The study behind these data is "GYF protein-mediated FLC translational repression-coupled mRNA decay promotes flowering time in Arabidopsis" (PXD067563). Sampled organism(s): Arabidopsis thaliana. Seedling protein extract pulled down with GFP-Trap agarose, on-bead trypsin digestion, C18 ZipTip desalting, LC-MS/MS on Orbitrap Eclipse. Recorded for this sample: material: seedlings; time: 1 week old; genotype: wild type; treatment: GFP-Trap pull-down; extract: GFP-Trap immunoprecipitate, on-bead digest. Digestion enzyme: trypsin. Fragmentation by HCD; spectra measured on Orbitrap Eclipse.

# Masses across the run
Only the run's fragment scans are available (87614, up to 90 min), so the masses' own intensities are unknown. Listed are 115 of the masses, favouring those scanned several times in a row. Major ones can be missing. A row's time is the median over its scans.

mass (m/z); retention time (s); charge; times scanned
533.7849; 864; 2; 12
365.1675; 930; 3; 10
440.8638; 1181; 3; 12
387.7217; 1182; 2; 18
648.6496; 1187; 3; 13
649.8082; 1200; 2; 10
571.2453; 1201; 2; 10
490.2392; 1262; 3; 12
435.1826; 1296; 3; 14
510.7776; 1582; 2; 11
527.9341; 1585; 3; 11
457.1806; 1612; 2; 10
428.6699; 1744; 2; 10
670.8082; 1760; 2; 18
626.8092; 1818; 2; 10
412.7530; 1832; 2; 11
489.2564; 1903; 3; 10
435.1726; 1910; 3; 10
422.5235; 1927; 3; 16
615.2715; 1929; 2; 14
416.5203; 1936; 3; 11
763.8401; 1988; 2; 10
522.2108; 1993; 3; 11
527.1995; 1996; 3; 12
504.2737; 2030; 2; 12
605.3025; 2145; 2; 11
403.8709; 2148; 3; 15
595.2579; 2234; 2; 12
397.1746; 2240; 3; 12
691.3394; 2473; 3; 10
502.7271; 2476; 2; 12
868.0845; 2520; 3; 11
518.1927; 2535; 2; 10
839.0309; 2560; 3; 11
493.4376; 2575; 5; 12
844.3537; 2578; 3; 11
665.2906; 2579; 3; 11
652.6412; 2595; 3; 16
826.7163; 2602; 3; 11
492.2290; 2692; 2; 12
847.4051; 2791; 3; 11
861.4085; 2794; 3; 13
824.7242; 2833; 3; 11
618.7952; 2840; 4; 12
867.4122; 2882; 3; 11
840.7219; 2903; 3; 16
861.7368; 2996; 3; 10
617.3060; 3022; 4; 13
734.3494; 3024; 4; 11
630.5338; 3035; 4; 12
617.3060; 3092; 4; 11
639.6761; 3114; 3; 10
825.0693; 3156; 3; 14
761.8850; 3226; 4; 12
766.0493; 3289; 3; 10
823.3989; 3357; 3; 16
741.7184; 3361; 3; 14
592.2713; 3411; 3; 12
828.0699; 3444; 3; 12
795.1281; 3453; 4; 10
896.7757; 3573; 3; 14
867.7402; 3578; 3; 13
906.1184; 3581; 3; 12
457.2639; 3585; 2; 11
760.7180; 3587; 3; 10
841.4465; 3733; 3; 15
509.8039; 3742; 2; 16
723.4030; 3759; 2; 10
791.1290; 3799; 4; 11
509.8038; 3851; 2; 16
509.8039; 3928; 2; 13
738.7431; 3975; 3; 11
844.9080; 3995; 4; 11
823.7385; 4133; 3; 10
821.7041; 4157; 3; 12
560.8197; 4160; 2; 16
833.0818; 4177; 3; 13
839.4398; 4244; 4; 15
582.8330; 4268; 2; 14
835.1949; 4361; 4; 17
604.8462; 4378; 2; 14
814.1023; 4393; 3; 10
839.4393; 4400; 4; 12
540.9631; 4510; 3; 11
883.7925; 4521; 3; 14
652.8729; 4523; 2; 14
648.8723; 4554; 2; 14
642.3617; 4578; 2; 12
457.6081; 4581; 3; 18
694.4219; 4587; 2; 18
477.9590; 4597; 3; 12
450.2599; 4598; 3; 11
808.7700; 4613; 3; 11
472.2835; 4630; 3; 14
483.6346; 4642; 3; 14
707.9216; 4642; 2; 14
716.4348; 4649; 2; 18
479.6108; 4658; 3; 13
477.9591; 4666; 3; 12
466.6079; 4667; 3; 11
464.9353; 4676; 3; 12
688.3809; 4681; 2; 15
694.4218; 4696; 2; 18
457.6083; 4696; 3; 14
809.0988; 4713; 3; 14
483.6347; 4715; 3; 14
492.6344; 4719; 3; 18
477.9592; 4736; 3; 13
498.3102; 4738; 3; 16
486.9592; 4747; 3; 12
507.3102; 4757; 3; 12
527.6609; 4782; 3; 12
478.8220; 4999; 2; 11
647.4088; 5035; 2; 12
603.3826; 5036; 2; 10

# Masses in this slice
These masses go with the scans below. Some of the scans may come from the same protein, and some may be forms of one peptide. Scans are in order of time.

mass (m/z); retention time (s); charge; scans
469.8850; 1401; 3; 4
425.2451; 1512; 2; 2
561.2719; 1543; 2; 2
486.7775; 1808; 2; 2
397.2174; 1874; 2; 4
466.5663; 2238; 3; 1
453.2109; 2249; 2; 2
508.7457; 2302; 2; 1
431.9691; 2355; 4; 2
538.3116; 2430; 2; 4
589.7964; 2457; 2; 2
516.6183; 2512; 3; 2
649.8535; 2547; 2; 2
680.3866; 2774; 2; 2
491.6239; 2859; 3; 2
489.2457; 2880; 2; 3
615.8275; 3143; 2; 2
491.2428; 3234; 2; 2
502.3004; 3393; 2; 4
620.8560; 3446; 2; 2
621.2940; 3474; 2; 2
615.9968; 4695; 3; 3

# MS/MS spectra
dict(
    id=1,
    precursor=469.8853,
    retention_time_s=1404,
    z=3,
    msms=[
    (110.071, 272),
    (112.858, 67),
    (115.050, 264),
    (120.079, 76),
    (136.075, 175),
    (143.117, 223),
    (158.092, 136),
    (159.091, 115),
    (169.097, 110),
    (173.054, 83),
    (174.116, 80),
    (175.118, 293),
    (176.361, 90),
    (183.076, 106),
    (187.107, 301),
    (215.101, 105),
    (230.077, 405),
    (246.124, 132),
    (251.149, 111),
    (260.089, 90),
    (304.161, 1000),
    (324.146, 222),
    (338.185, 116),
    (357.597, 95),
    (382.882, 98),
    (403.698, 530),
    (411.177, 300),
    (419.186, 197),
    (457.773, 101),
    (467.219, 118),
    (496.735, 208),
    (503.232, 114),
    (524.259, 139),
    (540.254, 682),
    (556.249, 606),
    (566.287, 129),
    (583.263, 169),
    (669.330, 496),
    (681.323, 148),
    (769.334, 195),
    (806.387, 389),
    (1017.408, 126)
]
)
Rank 1: GGDVSWHIHDER
How sure: 0.99
Close rivals: none
Source protein: Aminomethyltransferase, mitochondrial (GDCST, O65396)
Explained peaks: immonium H = 110.071 | b2 = 115.050 | y1-NH3 = 158.092 | immonium W = 159.091 | VS-H2O internal = 169.097 | GD internal = 173.054 | y1 = 175.118 | VS internal = 187.107 | DV internal = 215.101 | b3 = 230.077 | HI internal = 251.149 | y2 = 304.161 | WH internal = 324.146 | y6++ = 403.698 | SWH internal = 411.177 | y3 = 419.186 | y7++ = 496.735 | HIHD internal = 503.232 | SWHI internal = 524.259 | y8++ = 540.254 | y4 = 556.249 | y5 = 669.330 | y6 = 806.387

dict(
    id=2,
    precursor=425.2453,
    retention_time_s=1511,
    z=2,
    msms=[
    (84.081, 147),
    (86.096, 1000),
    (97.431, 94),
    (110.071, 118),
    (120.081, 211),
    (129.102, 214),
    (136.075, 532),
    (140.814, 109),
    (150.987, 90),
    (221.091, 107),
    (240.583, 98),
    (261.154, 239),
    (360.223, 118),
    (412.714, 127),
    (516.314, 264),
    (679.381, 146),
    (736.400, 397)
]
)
Rank 1: LGYGVVNK
How sure: 0.99
Close rivals: none
Source protein: Probable polyamine oxidase 5 (PAO5, Q9SU79)
Explained peaks: immonium K-NH3 = 84.081 | immonium L/I = 86.096 | y1-H2O = 129.102 | immonium Y = 136.075 | GY internal = 221.091 | y2 = 261.154 | y3 = 360.223 | y5 = 516.314 | y6 = 679.381 | y7 = 736.400

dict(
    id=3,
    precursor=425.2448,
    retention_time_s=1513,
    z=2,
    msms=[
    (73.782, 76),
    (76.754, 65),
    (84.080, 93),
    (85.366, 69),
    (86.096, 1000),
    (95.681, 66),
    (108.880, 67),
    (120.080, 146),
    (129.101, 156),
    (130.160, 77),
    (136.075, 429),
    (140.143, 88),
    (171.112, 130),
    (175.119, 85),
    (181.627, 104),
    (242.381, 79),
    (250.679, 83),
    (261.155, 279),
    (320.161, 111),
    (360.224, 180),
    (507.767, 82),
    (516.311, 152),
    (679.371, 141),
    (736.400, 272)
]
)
The same precursor as scan 2 and at about the same time. Recurring here: scan 2's y2, y3, y5, y6 and y7.
Rank 1: LGYGVVNK
How sure: 0.99
Close rivals: none
Source protein: Probable polyamine oxidase 5 (PAO5, Q9SU79)
Explained peaks: immonium K-NH3 = 84.080 | immonium L/I = 86.096 | y1-H2O = 129.101 | immonium Y = 136.075 | b2 = 171.112 | y2 = 261.155 | YGV internal = 320.161 | y3 = 360.224 | y5 = 516.311 | y6 = 679.371 | y7 = 736.400

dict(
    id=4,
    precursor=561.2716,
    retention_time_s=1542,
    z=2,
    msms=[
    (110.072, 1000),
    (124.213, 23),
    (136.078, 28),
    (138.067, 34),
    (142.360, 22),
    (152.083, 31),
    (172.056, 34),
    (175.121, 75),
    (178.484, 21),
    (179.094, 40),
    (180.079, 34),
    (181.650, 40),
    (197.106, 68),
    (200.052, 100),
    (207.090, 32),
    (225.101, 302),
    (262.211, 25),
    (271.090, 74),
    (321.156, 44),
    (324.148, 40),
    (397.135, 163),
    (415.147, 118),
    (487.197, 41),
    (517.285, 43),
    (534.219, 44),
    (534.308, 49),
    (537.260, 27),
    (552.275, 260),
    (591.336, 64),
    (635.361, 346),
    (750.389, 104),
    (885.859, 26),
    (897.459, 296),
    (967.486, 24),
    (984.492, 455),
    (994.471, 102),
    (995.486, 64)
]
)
Rank 1: HSFDTPVYR
How sure: 0.99
Close rivals: none
Source protein: V-type proton ATPase subunit C (VHA-C, Q9SDS7)
Explained peaks: immonium H = 110.072 | immonium Y = 136.078 | y1 = 175.121 | a2 = 197.106 | b2-H2O = 207.090 | b2 = 225.101 | y2-NH3 = 321.156 | b4 = 487.197 | y4-NH3 = 517.285 | y4 = 534.308 | precursor-H2O++ = 552.275 | y5 = 635.361 | y6 = 750.389 | y7 = 897.459 | y8 = 984.492

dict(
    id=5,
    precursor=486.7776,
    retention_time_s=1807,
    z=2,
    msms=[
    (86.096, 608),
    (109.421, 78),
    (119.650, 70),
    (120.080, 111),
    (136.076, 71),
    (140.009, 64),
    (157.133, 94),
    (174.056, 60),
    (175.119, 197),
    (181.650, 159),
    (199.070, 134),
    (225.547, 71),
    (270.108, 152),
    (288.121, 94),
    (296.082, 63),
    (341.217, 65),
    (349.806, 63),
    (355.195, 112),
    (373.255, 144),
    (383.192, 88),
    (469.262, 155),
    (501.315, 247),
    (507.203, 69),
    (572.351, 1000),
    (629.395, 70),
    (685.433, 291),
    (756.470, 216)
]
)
Rank 1: ESAIAQVVR
How sure: 0.99
Close rivals: none
Source protein: Protein DUF642 L-GALACTONO-1,4-LACTONE-RESPONSIVE GENE 2 (DGR2, Q94F20)
Explained peaks: immonium L/I = 86.096 | y1 = 175.119 | b2-H2O = 199.070 | b3-H2O = 270.108 | b3 = 288.121 | y3 = 373.255 | b4-H2O = 383.192 | y4 = 501.315 | y5 = 572.351 | y6 = 685.433 | y7 = 756.470

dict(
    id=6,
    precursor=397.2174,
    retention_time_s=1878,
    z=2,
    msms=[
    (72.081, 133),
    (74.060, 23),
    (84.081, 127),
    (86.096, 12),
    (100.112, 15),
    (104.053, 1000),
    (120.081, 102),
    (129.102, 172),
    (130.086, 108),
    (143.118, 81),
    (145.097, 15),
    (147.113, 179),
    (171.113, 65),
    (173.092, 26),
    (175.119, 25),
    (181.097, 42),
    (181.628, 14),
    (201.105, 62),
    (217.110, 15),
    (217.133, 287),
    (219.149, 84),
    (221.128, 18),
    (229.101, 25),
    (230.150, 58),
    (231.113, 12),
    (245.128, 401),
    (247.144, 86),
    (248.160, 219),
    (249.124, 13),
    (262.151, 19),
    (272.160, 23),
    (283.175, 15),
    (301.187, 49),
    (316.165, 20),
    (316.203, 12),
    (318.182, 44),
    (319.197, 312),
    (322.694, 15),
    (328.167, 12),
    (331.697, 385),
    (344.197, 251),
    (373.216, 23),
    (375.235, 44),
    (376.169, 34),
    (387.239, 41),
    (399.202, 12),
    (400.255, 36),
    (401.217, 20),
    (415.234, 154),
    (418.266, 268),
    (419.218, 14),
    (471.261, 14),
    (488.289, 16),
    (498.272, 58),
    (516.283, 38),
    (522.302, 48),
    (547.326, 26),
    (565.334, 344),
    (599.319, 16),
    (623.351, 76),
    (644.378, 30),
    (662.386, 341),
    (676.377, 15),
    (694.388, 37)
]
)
Rank 1: MPFVATK
How sure: 0.99
Close rivals: none
Source protein: Aminomethyltransferase, mitochondrial (GDCST, O65396)
Explained peaks: immonium V = 72.081 | immonium T = 74.060 | immonium K-NH3 = 84.081 | immonium M = 104.053 | immonium F = 120.081 | y1-H2O = 129.102 | y1-NH3 = 130.086 | VA-CO internal = 143.118 | AT-CO internal = 145.097 | y1 = 147.113 | VA internal = 171.113 | AT internal = 173.092 | a2 = 201.105 | PF-CO internal = 217.133 | FV-CO internal = 219.149 | b2 = 229.101 | y2-H2O = 230.150 | PF internal = 245.128 | FV internal = 247.144 | y2 = 248.160 | VAT internal = 272.160 | y3-H2O = 301.187 | FVA internal = 318.182 | y3 = 319.197 | y6-H2O++ = 322.694 | y6++ = 331.697 | PFV internal = 344.197 | b3 = 376.169 | y4-H2O = 400.255 | PFVA internal = 415.234 | y4 = 418.266 | PFVAT internal = 516.283 | y5-H2O = 547.326 | y5 = 565.334 | y6-H2O = 644.378 | y6 = 662.386

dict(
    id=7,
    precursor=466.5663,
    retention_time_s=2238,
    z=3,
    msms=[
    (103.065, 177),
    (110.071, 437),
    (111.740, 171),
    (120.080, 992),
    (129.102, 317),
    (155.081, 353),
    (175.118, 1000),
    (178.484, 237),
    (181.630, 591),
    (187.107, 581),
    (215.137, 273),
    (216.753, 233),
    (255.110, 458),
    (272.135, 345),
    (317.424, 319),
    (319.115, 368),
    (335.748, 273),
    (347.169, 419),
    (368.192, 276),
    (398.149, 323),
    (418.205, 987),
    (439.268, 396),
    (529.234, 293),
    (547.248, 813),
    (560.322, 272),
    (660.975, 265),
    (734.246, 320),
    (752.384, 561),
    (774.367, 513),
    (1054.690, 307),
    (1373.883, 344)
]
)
Rank 1: LEMHIGAVEAGDR
How sure: 0.99
Close rivals: none
Source protein: Adenine phosphoribosyltransferase 3 (APT3, Q9SUW2)
Explained peaks: immonium H = 110.071 | y1 = 175.118 | a2 = 215.137 | y2-H2O = 272.135 | y3 = 347.169 | EMH internal = 398.149 | y4 = 418.205 | y5-H2O = 529.234 | y5 = 547.248 | b7 = 752.384 | y8 = 774.367

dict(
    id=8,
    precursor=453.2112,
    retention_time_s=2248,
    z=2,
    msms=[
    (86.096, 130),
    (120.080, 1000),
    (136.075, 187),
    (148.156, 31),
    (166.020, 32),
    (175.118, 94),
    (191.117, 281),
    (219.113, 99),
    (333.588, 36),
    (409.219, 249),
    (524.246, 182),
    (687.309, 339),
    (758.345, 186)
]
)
Rank 1: FAYDSFR
How sure: 0.99
Close rivals: none
Source protein: Pyruvate, phosphate dikinase 1, chloroplastic (PPDK, O23404)
Explained peaks: immonium F = 120.080 | immonium Y = 136.075 | y1 = 175.118 | a2 = 191.117 | b2 = 219.113 | y3 = 409.219 | y4 = 524.246 | y5 = 687.309 | y6 = 758.345

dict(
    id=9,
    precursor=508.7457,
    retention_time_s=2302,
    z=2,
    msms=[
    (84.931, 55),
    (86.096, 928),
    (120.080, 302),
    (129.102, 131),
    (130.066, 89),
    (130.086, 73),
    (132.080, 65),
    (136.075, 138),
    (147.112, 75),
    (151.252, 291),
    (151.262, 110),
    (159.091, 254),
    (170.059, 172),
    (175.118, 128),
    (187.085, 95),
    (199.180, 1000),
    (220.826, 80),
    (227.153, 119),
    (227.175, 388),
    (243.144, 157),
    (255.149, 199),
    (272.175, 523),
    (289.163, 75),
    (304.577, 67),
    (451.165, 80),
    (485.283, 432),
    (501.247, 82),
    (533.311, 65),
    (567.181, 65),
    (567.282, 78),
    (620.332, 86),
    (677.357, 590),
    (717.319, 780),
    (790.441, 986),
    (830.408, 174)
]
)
Rank 1: WISEYYR
How sure: 0.95
Close rivals: none
Source protein: Lysosomal Pro-X carboxypeptidase (At2g24280, A0A654EVN4)
Explained peaks: immonium L/I = 86.096 | immonium Y = 136.075 | immonium W = 159.091 | y1 = 175.118 | a2 = 272.175 | y3 = 501.247 | y5 = 717.319 | y6 = 830.408

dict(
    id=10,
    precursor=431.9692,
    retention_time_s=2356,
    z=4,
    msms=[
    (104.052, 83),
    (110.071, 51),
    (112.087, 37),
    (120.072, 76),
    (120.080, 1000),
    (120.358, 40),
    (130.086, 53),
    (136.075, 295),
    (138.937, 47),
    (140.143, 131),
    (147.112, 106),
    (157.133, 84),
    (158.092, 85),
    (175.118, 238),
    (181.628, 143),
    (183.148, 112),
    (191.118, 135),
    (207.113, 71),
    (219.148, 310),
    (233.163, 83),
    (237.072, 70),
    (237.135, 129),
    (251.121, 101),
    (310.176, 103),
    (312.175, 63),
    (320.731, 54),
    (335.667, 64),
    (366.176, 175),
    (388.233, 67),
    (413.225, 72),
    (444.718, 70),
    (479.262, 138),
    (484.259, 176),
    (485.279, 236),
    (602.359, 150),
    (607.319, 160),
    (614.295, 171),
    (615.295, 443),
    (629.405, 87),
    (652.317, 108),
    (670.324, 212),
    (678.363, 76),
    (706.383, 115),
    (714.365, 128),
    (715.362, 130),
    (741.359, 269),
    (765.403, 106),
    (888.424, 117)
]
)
Rank 1: VHELQVMFAGEATHR
How sure: 0.99
Close rivals: none
Source protein: Probable polyamine oxidase 5 (PAO5, Q9SU79)
Explained peaks: immonium M = 104.052 | immonium H = 110.071 | immonium R-NH3 = 112.087 | immonium F = 120.080 | y1-NH3 = 158.092 | y1 = 175.118 | y3++ = 207.113 | b2 = 237.135 | y2 = 312.175 | y6++ = 335.667 | b3 = 366.176 | y3 = 413.225 | y8++ = 444.718 | b4 = 479.262 | y4 = 484.259 | b5 = 607.319 | y11-NH3++ = 615.295 | y6-H2O = 652.317 | y6 = 670.324 | b6 = 706.383 | y7 = 741.359 | y8 = 888.424

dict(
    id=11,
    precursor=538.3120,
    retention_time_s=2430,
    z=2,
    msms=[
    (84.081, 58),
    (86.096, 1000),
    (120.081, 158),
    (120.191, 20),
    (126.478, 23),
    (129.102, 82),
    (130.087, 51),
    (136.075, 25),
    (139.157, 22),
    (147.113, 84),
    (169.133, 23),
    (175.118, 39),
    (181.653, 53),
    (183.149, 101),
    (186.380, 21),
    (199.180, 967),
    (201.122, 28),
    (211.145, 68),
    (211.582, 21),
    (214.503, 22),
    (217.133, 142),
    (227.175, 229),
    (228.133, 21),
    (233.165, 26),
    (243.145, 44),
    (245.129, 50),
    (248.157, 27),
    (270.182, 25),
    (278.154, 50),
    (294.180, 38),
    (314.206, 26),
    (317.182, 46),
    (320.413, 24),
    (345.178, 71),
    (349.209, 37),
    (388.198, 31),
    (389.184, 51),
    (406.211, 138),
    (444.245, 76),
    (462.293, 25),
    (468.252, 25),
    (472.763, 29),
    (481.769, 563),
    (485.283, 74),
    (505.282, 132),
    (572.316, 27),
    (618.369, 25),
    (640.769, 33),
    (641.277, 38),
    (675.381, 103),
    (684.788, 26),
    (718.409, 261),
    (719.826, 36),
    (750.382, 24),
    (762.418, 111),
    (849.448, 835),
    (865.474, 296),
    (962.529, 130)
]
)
Rank 1: LISSGIVQMK
How sure: 0.99
Close rivals: none
Source protein: Hsp70-Hsp90 organizing protein 2 (HOP2, Q5XEP2)
Explained peaks: immonium K-NH3 = 84.081 | immonium L/I = 86.096 | y1-H2O = 129.102 | y1-NH3 = 130.087 | y1 = 147.113 | a2 = 199.180 | IS internal = 201.122 | b2 = 227.175 | VQ internal = 228.133 | GIV internal = 270.182 | y2 = 278.154 | b3 = 314.206 | ISSG internal = 345.178 | y3-H2O = 388.198 | y3-NH3 = 389.184 | y3 = 406.211 | y9-H2O++ = 472.763 | y9++ = 481.769 | y4 = 505.282 | y5 = 618.369 | y6 = 675.381 | y7 = 762.418 | y8 = 849.448 | y9 = 962.529
Probable second peptide in the scan: IPFGAQITTK, charge 2, m/z 538.31; its peaks: b2 = 211.145 | y3 = 349.209 | y4 = 462.293 | y7 = 718.409 | y8 = 865.474

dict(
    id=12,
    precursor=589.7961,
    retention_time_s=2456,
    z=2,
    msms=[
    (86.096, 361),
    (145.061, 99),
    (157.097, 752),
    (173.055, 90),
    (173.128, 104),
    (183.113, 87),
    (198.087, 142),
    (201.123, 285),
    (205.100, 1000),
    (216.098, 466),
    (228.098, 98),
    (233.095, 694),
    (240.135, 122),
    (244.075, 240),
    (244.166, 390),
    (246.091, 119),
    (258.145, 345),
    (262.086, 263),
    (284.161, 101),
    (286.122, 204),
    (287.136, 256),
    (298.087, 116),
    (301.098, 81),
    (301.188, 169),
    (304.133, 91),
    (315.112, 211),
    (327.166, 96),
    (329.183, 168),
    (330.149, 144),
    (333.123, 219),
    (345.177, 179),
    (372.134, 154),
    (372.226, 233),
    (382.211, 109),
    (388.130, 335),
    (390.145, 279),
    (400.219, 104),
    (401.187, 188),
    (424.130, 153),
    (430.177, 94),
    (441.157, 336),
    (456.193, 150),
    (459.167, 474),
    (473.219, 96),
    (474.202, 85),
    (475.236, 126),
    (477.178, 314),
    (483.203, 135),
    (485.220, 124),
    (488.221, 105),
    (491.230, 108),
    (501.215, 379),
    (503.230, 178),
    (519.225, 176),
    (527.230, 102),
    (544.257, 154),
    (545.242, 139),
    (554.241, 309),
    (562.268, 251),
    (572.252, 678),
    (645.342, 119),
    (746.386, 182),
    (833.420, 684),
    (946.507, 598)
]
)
Rank 1: TMISTSWGAPK
How sure: 0.98
Close rivals: none
Source protein: Selenium-binding protein 2 (SBP2, Q93WN0) (or a close relative)
Explained peaks: immonium L/I = 86.096 | a2 = 205.100 | b2 = 233.095 | y2 = 244.166 | y4 = 372.226 | y6 = 645.342 | y7 = 746.386 | y8 = 833.420 | y9 = 946.507

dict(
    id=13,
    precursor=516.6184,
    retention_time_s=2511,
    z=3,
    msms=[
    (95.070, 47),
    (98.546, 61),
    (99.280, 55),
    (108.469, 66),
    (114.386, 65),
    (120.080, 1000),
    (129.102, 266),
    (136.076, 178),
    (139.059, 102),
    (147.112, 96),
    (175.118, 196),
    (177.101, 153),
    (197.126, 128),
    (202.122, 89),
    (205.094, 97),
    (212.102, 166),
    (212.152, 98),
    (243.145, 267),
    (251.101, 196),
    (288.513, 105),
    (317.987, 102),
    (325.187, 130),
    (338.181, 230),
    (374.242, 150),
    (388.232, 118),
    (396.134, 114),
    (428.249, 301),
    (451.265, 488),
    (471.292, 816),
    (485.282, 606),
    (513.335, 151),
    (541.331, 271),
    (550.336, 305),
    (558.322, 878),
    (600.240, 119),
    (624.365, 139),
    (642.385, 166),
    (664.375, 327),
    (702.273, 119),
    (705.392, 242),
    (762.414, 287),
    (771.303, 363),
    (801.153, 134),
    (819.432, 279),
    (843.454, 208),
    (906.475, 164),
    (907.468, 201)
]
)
Rank 1: KIGEITSGGFSPNLK
How sure: 0.99
Close rivals: none
Source protein: Aminomethyltransferase, mitochondrial (GDCST, O65396)
Explained peaks: immonium F = 120.080 | y1-H2O = 129.102 | y1 = 147.112 | PN internal = 212.102 | PNL internal = 325.187 | y3 = 374.242 | b4 = 428.249 | y4 = 471.292 | a5 = 513.335 | b5 = 541.331 | y5 = 558.322 | b6-H2O = 624.365 | b6 = 642.385 | y6 = 705.392 | y7 = 762.414 | y8 = 819.432 | b9 = 843.454 | y9 = 906.475

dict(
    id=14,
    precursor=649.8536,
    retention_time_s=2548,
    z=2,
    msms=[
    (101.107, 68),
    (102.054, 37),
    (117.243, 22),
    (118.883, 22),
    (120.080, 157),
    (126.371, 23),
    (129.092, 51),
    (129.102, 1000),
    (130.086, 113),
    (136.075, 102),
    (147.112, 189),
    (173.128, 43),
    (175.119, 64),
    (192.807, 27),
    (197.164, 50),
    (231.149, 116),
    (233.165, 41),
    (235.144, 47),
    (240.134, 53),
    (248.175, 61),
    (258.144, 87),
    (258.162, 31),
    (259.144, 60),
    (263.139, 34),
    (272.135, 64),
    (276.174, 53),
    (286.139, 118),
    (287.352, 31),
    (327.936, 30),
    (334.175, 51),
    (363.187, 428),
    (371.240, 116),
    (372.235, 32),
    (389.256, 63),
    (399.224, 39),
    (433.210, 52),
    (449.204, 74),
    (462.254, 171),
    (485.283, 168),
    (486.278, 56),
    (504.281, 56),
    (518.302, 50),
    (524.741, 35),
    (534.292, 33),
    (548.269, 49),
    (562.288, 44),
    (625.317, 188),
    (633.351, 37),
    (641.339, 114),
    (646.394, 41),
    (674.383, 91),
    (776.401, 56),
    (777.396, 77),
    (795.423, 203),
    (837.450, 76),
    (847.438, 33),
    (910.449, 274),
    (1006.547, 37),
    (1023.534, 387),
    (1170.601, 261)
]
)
Rank 1: KFLDGIYVSEK
How sure: 0.99
Close rivals: none
Source protein: Large ribosomal subunit protein uL6z/uL6y (RPL9B, P49209) (or a close relative)
Explained peaks: a1 = 101.107 | immonium E = 102.054 | immonium F = 120.080 | y1-H2O = 129.102 | y1-NH3 = 130.086 | immonium Y = 136.075 | y1 = 147.112 | YV-CO internal = 235.144 | a2 = 248.175 | y2-H2O = 258.144 | b2-H2O = 258.162 | b2-NH3 = 259.144 | YV internal = 263.139 | LDG internal = 286.139 | GIY internal = 334.175 | y3 = 363.187 | b3-H2O = 371.240 | b3 = 389.256 | LDGI internal = 399.224 | FLDG internal = 433.210 | DGIY internal = 449.204 | y4 = 462.254 | b4 = 504.281 | y5 = 625.317 | precursor-NH3++ = 641.339 | a6 = 646.394 | b6 = 674.383 | y7 = 795.423 | b7 = 837.450 | y8 = 910.449 | y10 = 1170.601

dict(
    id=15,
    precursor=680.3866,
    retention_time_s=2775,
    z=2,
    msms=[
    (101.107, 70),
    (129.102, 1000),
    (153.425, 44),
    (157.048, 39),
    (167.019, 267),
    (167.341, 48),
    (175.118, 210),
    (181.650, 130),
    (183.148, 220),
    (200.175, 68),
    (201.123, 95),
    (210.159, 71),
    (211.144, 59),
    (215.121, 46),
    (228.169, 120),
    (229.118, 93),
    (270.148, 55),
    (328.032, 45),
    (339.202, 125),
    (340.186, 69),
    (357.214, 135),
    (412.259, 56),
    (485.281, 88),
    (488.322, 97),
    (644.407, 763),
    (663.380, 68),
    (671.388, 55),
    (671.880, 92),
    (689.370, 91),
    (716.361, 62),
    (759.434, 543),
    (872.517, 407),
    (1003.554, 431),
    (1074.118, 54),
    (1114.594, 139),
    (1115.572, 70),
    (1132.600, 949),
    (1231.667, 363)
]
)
Rank 1: KVEMLDGVTIVR
How sure: 0.99
Close rivals: none
Source protein: Large ribosomal subunit protein uL6z/uL6y (RPL9B, P49209)
Explained peaks: a1 = 101.107 | y1 = 175.118 | a2 = 200.175 | VT internal = 201.123 | b2-H2O = 210.159 | b2-NH3 = 211.144 | b2 = 228.169 | VE internal = 229.118 | b3-H2O = 339.202 | b3-NH3 = 340.186 | b3 = 357.214 | y4 = 488.322 | y6 = 644.407 | b6 = 716.361 | y7 = 759.434 | y8 = 872.517 | y9 = 1003.554 | y10-H2O = 1114.594 | y10-NH3 = 1115.572 | y10 = 1132.600 | y11 = 1231.667

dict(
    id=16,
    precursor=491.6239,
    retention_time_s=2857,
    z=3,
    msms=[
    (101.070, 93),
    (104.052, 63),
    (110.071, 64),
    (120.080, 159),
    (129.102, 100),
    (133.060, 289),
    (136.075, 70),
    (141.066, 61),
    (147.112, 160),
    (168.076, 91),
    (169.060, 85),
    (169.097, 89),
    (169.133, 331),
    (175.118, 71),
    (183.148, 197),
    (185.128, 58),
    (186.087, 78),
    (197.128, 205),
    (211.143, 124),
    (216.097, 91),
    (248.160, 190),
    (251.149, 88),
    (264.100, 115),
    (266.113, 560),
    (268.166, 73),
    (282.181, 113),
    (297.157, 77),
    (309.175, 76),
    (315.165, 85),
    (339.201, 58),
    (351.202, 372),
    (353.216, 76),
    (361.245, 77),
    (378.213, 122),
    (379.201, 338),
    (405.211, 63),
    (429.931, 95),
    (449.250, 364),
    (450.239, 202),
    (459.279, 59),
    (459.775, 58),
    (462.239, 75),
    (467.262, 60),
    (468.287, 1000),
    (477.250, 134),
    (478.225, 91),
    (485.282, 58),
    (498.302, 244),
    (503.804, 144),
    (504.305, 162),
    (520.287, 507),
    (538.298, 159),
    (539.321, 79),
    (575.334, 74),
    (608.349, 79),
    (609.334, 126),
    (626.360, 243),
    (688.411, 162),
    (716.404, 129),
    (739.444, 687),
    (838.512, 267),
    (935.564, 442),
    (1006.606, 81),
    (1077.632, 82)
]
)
Rank 1: QGPLAAPVLQHLTK
How sure: 0.99
Close rivals: none
Source protein: Aminomethyltransferase, mitochondrial (GDCST, O65396)
Explained peaks: a1 = 101.070 | immonium H = 110.071 | y1-H2O = 129.102 | y1 = 147.112 | b2-H2O = 168.076 | b2-NH3 = 169.060 | AP internal = 169.097 | PV-CO internal = 169.133 | PL-CO internal = 183.148 | LA internal = 185.128 | b2 = 186.087 | PV internal = 197.128 | PL internal = 211.143 | y2 = 248.160 | HL internal = 251.149 | b3-NH3 = 266.113 | GPL internal = 268.166 | PLA internal = 282.181 | GPLA internal = 339.201 | PLAA internal = 353.216 | y3 = 361.245 | b4-H2O = 378.213 | y12+++ = 429.931 | b5-H2O = 449.250 | b5-NH3 = 450.239 | y8-H2O++ = 459.279 | y8-NH3++ = 459.775 | b5 = 467.262 | y8++ = 468.287 | y4 = 498.302 | y9++ = 503.804 | y9++ isotope = 504.305 | b6-H2O = 520.287 | b6 = 538.298 | y10++ = 539.321 | y5-H2O = 608.349 | y5-NH3 = 609.334 | y5 = 626.360 | PVLQHL internal = 688.411 | b8-H2O = 716.404 | y6 = 739.444 | y7 = 838.512 | y8 = 935.564 | y9 = 1006.606 | y10 = 1077.632

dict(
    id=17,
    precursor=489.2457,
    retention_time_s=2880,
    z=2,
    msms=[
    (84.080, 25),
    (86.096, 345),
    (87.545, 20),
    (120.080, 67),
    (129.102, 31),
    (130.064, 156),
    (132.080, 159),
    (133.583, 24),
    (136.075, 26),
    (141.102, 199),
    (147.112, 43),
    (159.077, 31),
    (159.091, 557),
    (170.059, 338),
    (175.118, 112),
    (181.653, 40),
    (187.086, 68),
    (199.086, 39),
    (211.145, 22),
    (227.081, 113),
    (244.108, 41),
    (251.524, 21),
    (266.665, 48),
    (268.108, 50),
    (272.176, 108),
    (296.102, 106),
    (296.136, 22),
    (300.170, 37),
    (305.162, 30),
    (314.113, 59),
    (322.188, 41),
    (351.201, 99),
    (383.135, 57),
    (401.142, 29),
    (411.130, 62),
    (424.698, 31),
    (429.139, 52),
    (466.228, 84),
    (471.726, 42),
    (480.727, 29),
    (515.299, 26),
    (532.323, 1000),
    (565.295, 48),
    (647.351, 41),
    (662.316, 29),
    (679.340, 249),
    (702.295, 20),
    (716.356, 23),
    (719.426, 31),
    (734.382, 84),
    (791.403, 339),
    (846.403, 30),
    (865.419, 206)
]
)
Rank 1: WGSDPLFR
How sure: 0.99
Close rivals: none
Source protein: Probable polyamine oxidase 5 (PAO5, Q9SU79)
Explained peaks: immonium L/I = 86.096 | immonium F = 120.080 | immonium W = 159.091 | y1 = 175.118 | PL internal = 211.145 | b2 = 244.108 | y4++ = 266.665 | y2-NH3 = 305.162 | y2 = 322.188 | precursor-NH3++ = 480.727 | y4-NH3 = 515.299 | y4 = 532.323 | y5 = 647.351 | y6 = 734.382 | y7 = 791.403
Probable second peptide in the scan: IWNVDGFK, charge 2, m/z 489.76; its peaks: y1 = 147.112 | b2 = 300.170 | y3 = 351.201 | y4 = 466.228 | y5 = 565.295 | y6 = 679.340 | y7 = 865.419

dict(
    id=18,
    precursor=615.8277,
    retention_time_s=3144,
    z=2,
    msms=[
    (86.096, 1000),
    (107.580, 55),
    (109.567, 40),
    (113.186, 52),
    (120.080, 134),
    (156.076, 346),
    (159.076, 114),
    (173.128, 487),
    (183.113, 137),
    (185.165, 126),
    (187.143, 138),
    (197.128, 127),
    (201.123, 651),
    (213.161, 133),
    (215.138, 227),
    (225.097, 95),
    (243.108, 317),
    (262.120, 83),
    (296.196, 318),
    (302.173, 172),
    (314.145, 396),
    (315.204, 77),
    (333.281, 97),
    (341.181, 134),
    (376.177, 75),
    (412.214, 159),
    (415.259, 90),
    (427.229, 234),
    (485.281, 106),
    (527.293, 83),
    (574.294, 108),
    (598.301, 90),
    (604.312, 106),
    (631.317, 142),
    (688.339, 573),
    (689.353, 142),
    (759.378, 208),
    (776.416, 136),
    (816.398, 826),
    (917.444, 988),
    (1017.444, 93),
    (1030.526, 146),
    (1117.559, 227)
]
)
Rank 1: ISITGAGGFIASH
How sure: 0.99
Close rivals: none
Source protein: GDP-mannose 3,5-epimerase (At5g28840, Q93VR3)
Explained peaks: immonium L/I = 86.096 | immonium F = 120.080 | y1 = 156.076 | TG internal = 159.076 | a2 = 173.128 | b2-H2O = 183.113 | IT-CO internal = 187.143 | IT-H2O internal = 197.128 | b2 = 201.123 | IT internal = 215.138 | y2-H2O = 225.097 | y2 = 243.108 | GGF internal = 262.120 | b3-H2O = 296.196 | SIT internal = 302.173 | y3 = 314.145 | y4 = 427.229 | y5 = 574.294 | y6 = 631.317 | y7 = 688.339 | y8 = 759.378 | y9 = 816.398 | y10 = 917.444 | y11 = 1030.526 | y12 = 1117.559

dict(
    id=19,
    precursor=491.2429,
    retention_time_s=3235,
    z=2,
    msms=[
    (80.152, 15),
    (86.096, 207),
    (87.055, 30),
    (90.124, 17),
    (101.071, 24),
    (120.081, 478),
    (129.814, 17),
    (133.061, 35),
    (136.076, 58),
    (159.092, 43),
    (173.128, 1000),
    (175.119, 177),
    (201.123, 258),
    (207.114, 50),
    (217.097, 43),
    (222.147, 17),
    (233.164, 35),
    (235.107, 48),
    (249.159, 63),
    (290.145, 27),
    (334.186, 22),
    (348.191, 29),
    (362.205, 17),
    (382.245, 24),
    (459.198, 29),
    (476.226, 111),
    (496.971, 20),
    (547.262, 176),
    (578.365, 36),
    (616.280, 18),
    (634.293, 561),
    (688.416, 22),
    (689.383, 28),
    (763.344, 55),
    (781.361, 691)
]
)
Rank 1: SLFSAWDR
How sure: 0.99
Close rivals: none
Source protein: Selenium-binding protein 2 (SBP2, Q93WN0) (or a close relative)
Explained peaks: immonium L/I = 86.096 | immonium F = 120.081 | immonium W = 159.092 | a2 = 173.128 | y1 = 175.119 | b2 = 201.123 | FS-CO internal = 207.114 | FS-H2O internal = 217.097 | FS internal = 235.107 | y2 = 290.145 | b3 = 348.191 | y3-NH3 = 459.198 | y3 = 476.226 | y4 = 547.262 | y5-H2O = 616.280 | y5 = 634.293 | y6-H2O = 763.344 | y6 = 781.361

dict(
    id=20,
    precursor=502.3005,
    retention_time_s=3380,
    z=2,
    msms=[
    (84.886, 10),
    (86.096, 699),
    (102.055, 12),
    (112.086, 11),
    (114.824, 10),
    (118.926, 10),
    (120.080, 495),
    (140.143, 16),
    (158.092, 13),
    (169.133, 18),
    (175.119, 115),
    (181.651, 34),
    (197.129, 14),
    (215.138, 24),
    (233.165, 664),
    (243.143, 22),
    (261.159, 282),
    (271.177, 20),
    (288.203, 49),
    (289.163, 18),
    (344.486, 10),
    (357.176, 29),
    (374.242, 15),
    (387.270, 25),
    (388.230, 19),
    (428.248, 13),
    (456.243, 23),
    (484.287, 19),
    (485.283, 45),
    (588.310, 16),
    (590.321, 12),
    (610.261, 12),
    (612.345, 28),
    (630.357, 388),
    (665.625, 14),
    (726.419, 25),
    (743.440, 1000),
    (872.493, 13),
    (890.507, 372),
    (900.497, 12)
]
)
Rank 1: IFLENVIR
How sure: 0.99
Close rivals: none
Source protein: Histone H4 (At1g07660, P59259)
Explained peaks: immonium L/I = 86.096 | immonium E = 102.055 | immonium R-NH3 = 112.086 | immonium F = 120.080 | y1-NH3 = 158.092 | y1 = 175.119 | a2 = 233.165 | b2 = 261.159 | y2-NH3 = 271.177 | y2 = 288.203 | LEN internal = 357.176 | b3 = 374.242 | y3 = 387.270 | LENV internal = 456.243 | y4-NH3 = 484.287 | y5-H2O = 612.345 | y5 = 630.357 | y6-NH3 = 726.419 | y6 = 743.440 | y7-H2O = 872.493 | y7 = 890.507

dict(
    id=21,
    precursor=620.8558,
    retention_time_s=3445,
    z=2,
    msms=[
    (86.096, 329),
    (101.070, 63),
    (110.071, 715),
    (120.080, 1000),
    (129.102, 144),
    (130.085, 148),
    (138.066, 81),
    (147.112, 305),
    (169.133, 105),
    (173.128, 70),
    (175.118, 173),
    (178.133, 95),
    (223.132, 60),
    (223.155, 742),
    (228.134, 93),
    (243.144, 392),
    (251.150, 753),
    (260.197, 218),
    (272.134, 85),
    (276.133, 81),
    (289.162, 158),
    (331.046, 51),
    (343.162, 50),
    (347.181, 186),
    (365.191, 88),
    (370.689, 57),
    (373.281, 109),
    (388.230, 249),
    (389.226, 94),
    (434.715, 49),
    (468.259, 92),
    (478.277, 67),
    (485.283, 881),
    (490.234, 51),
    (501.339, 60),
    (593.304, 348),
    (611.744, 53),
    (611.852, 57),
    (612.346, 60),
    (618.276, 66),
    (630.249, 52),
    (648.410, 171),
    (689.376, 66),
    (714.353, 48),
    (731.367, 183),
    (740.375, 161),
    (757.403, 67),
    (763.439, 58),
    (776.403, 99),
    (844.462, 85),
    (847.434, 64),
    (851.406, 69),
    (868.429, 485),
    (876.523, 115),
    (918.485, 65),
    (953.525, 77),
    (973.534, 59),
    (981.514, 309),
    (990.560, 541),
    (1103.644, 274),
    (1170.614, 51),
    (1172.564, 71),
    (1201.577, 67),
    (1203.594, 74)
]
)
Rank 1: HLNLDFQLIK
How sure: 0.99
Close rivals: none
Source protein: Large ribosomal subunit protein uL6z/uL6y (RPL9B, P49209) (or a close relative)
Explained peaks: immonium L/I = 86.096 | immonium Q = 101.070 | immonium H = 110.071 | immonium F = 120.080 | y1-H2O = 129.102 | y1-NH3 = 130.085 | y1 = 147.112 | a2 = 223.155 | LN internal = 228.134 | b2 = 251.150 | y2 = 260.197 | FQ internal = 276.133 | NLD internal = 343.162 | b3-H2O = 347.181 | b3 = 365.191 | b6++ = 370.689 | y3 = 373.281 | b7++ = 434.715 | b4 = 478.277 | y4 = 501.339 | b5 = 593.304 | precursor-H2O++ = 611.852 | precursor-NH3++ = 612.346 | y5 = 648.410 | b6 = 740.375 | y6 = 763.439 | b7-NH3 = 851.406 | b7 = 868.429 | y7 = 876.523 | a8 = 953.525 | y8-NH3 = 973.534 | b8 = 981.514 | y8 = 990.560 | y9 = 1103.644

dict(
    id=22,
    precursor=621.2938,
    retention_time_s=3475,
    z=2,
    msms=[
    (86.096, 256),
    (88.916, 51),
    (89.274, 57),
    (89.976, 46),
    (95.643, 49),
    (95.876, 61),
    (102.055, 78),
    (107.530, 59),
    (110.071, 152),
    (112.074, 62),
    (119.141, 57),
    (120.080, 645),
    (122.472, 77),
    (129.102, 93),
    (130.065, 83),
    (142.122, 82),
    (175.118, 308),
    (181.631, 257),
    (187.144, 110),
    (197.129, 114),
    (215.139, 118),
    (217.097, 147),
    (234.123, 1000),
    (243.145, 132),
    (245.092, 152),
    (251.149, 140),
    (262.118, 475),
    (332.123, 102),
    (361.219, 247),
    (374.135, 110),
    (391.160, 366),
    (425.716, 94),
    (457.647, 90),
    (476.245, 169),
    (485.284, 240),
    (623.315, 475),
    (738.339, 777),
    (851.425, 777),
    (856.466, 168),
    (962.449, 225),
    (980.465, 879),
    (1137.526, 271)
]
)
Rank 1: NFEIDFDSVR
How sure: 0.99
Close rivals: none
Source protein: Cystine lyase CORI3 (CORI3, Q9SUR6)
Explained peaks: immonium L/I = 86.096 | immonium E = 102.055 | immonium F = 120.080 | y1 = 175.118 | a2 = 234.123 | b2-NH3 = 245.092 | b2 = 262.118 | y3 = 361.219 | b3-NH3 = 374.135 | b3 = 391.160 | y4 = 476.245 | y5 = 623.315 | y6 = 738.339 | y7 = 851.425 | y8-H2O = 962.449 | y8 = 980.465

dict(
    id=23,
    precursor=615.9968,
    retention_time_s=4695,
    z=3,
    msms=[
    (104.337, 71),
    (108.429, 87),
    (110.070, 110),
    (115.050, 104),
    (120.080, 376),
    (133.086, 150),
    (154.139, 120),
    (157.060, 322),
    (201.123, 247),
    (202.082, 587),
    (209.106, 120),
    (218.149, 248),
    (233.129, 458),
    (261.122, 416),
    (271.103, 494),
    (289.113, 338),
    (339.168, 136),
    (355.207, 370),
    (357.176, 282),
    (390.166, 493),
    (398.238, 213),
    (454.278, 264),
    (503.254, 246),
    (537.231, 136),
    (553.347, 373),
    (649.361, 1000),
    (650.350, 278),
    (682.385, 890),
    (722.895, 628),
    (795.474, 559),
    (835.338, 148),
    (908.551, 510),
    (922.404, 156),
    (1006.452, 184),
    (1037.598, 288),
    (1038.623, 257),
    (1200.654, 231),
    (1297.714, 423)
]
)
Rank 1: SNSLFPYELLEVVHAK
How sure: 0.99
Close rivals: none
Source protein: Cysteine proteinase inhibitor 6 (CYS6, Q8H0X6)
Explained peaks: immonium H = 110.070 | immonium F = 120.080 | y2-NH3 = 201.123 | b2 = 202.082 | y2 = 218.149 | a3 = 261.122 | b3-H2O = 271.103 | b3 = 289.113 | y3 = 355.207 | PYE internal = 390.166 | y7++ = 398.238 | y4 = 454.278 | FPYE internal = 537.231 | y5 = 553.347 | y11++ = 649.361 | y6 = 682.385 | y12++ = 722.895 | y7 = 795.474 | y8 = 908.551 | y9 = 1037.598 | y10 = 1200.654 | y11 = 1297.714

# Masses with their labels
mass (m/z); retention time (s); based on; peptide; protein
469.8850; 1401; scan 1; GGDVSWHIHDER; GDCST
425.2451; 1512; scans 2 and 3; LGYGVVNK; PAO5
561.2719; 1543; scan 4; HSFDTPVYR; VHA-C
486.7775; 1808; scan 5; ESAIAQVVR; DGR2
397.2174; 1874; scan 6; MPFVATK; GDCST
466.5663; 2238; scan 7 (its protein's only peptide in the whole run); LEMHIGAVEAGDR; APT3 (rests on one peptide)
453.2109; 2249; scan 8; FAYDSFR; PPDK
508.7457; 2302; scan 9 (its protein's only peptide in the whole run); WISEYYR; Lysosomal Pro-X carboxypeptidase (A0A654EVN4) (rests on one peptide)
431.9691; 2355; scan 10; VHELQVMFAGEATHR; PAO5
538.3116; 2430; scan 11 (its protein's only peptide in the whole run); LISSGIVQMK; HOP2 (rests on one peptide)
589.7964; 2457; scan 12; TMISTSWGAPK; SBP2 (or a close relative)
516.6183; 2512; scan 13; KIGEITSGGFSPNLK; GDCST
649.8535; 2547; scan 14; KFLDGIYVSEK; RPL9B (or a close relative)
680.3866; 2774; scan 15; KVEMLDGVTIVR; RPL9B
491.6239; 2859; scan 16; QGPLAAPVLQHLTK; GDCST
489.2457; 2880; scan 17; WGSDPLFR; PAO5
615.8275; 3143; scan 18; ISITGAGGFIASH; At5g28840
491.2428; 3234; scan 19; SLFSAWDR; SBP2 (or a close relative)
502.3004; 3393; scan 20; IFLENVIR; At1g07660
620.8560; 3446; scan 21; HLNLDFQLIK; RPL9B (or a close relative)
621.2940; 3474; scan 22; NFEIDFDSVR; CORI3
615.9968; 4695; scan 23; SNSLFPYELLEVVHAK; CYS6

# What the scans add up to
- Scans 1, 6, 13 and 16: 4 peptides of Aminomethyltransferase, mitochondrial (GDCST, O65396). These scans cover residues 170-181, 187-200, 348-362 and 397-403 of its 408 residues.
- Scans 2, 3, 10 and 17: 3 peptides of Probable polyamine oxidase 5 (PAO5, Q9SU79). These scans cover residues 322-329, 444-451 and 491-505 of its 533 residues.
- Scans 12 and 19: 2 peptides of Selenium-binding protein 2 (SBP2, Q93WN0). These scans cover residues 212-222 and 419-426 of its 487 residues. Each could also come from a close relative.
- Scans 14, 15 and 21: 3 peptides of Large ribosomal subunit protein uL6z/uL6y (RPL9B, P49209). These scans cover residues 40-49, 128-139 and 177-187 of its 194 residues. 2 of the peptides could also come from a close relative.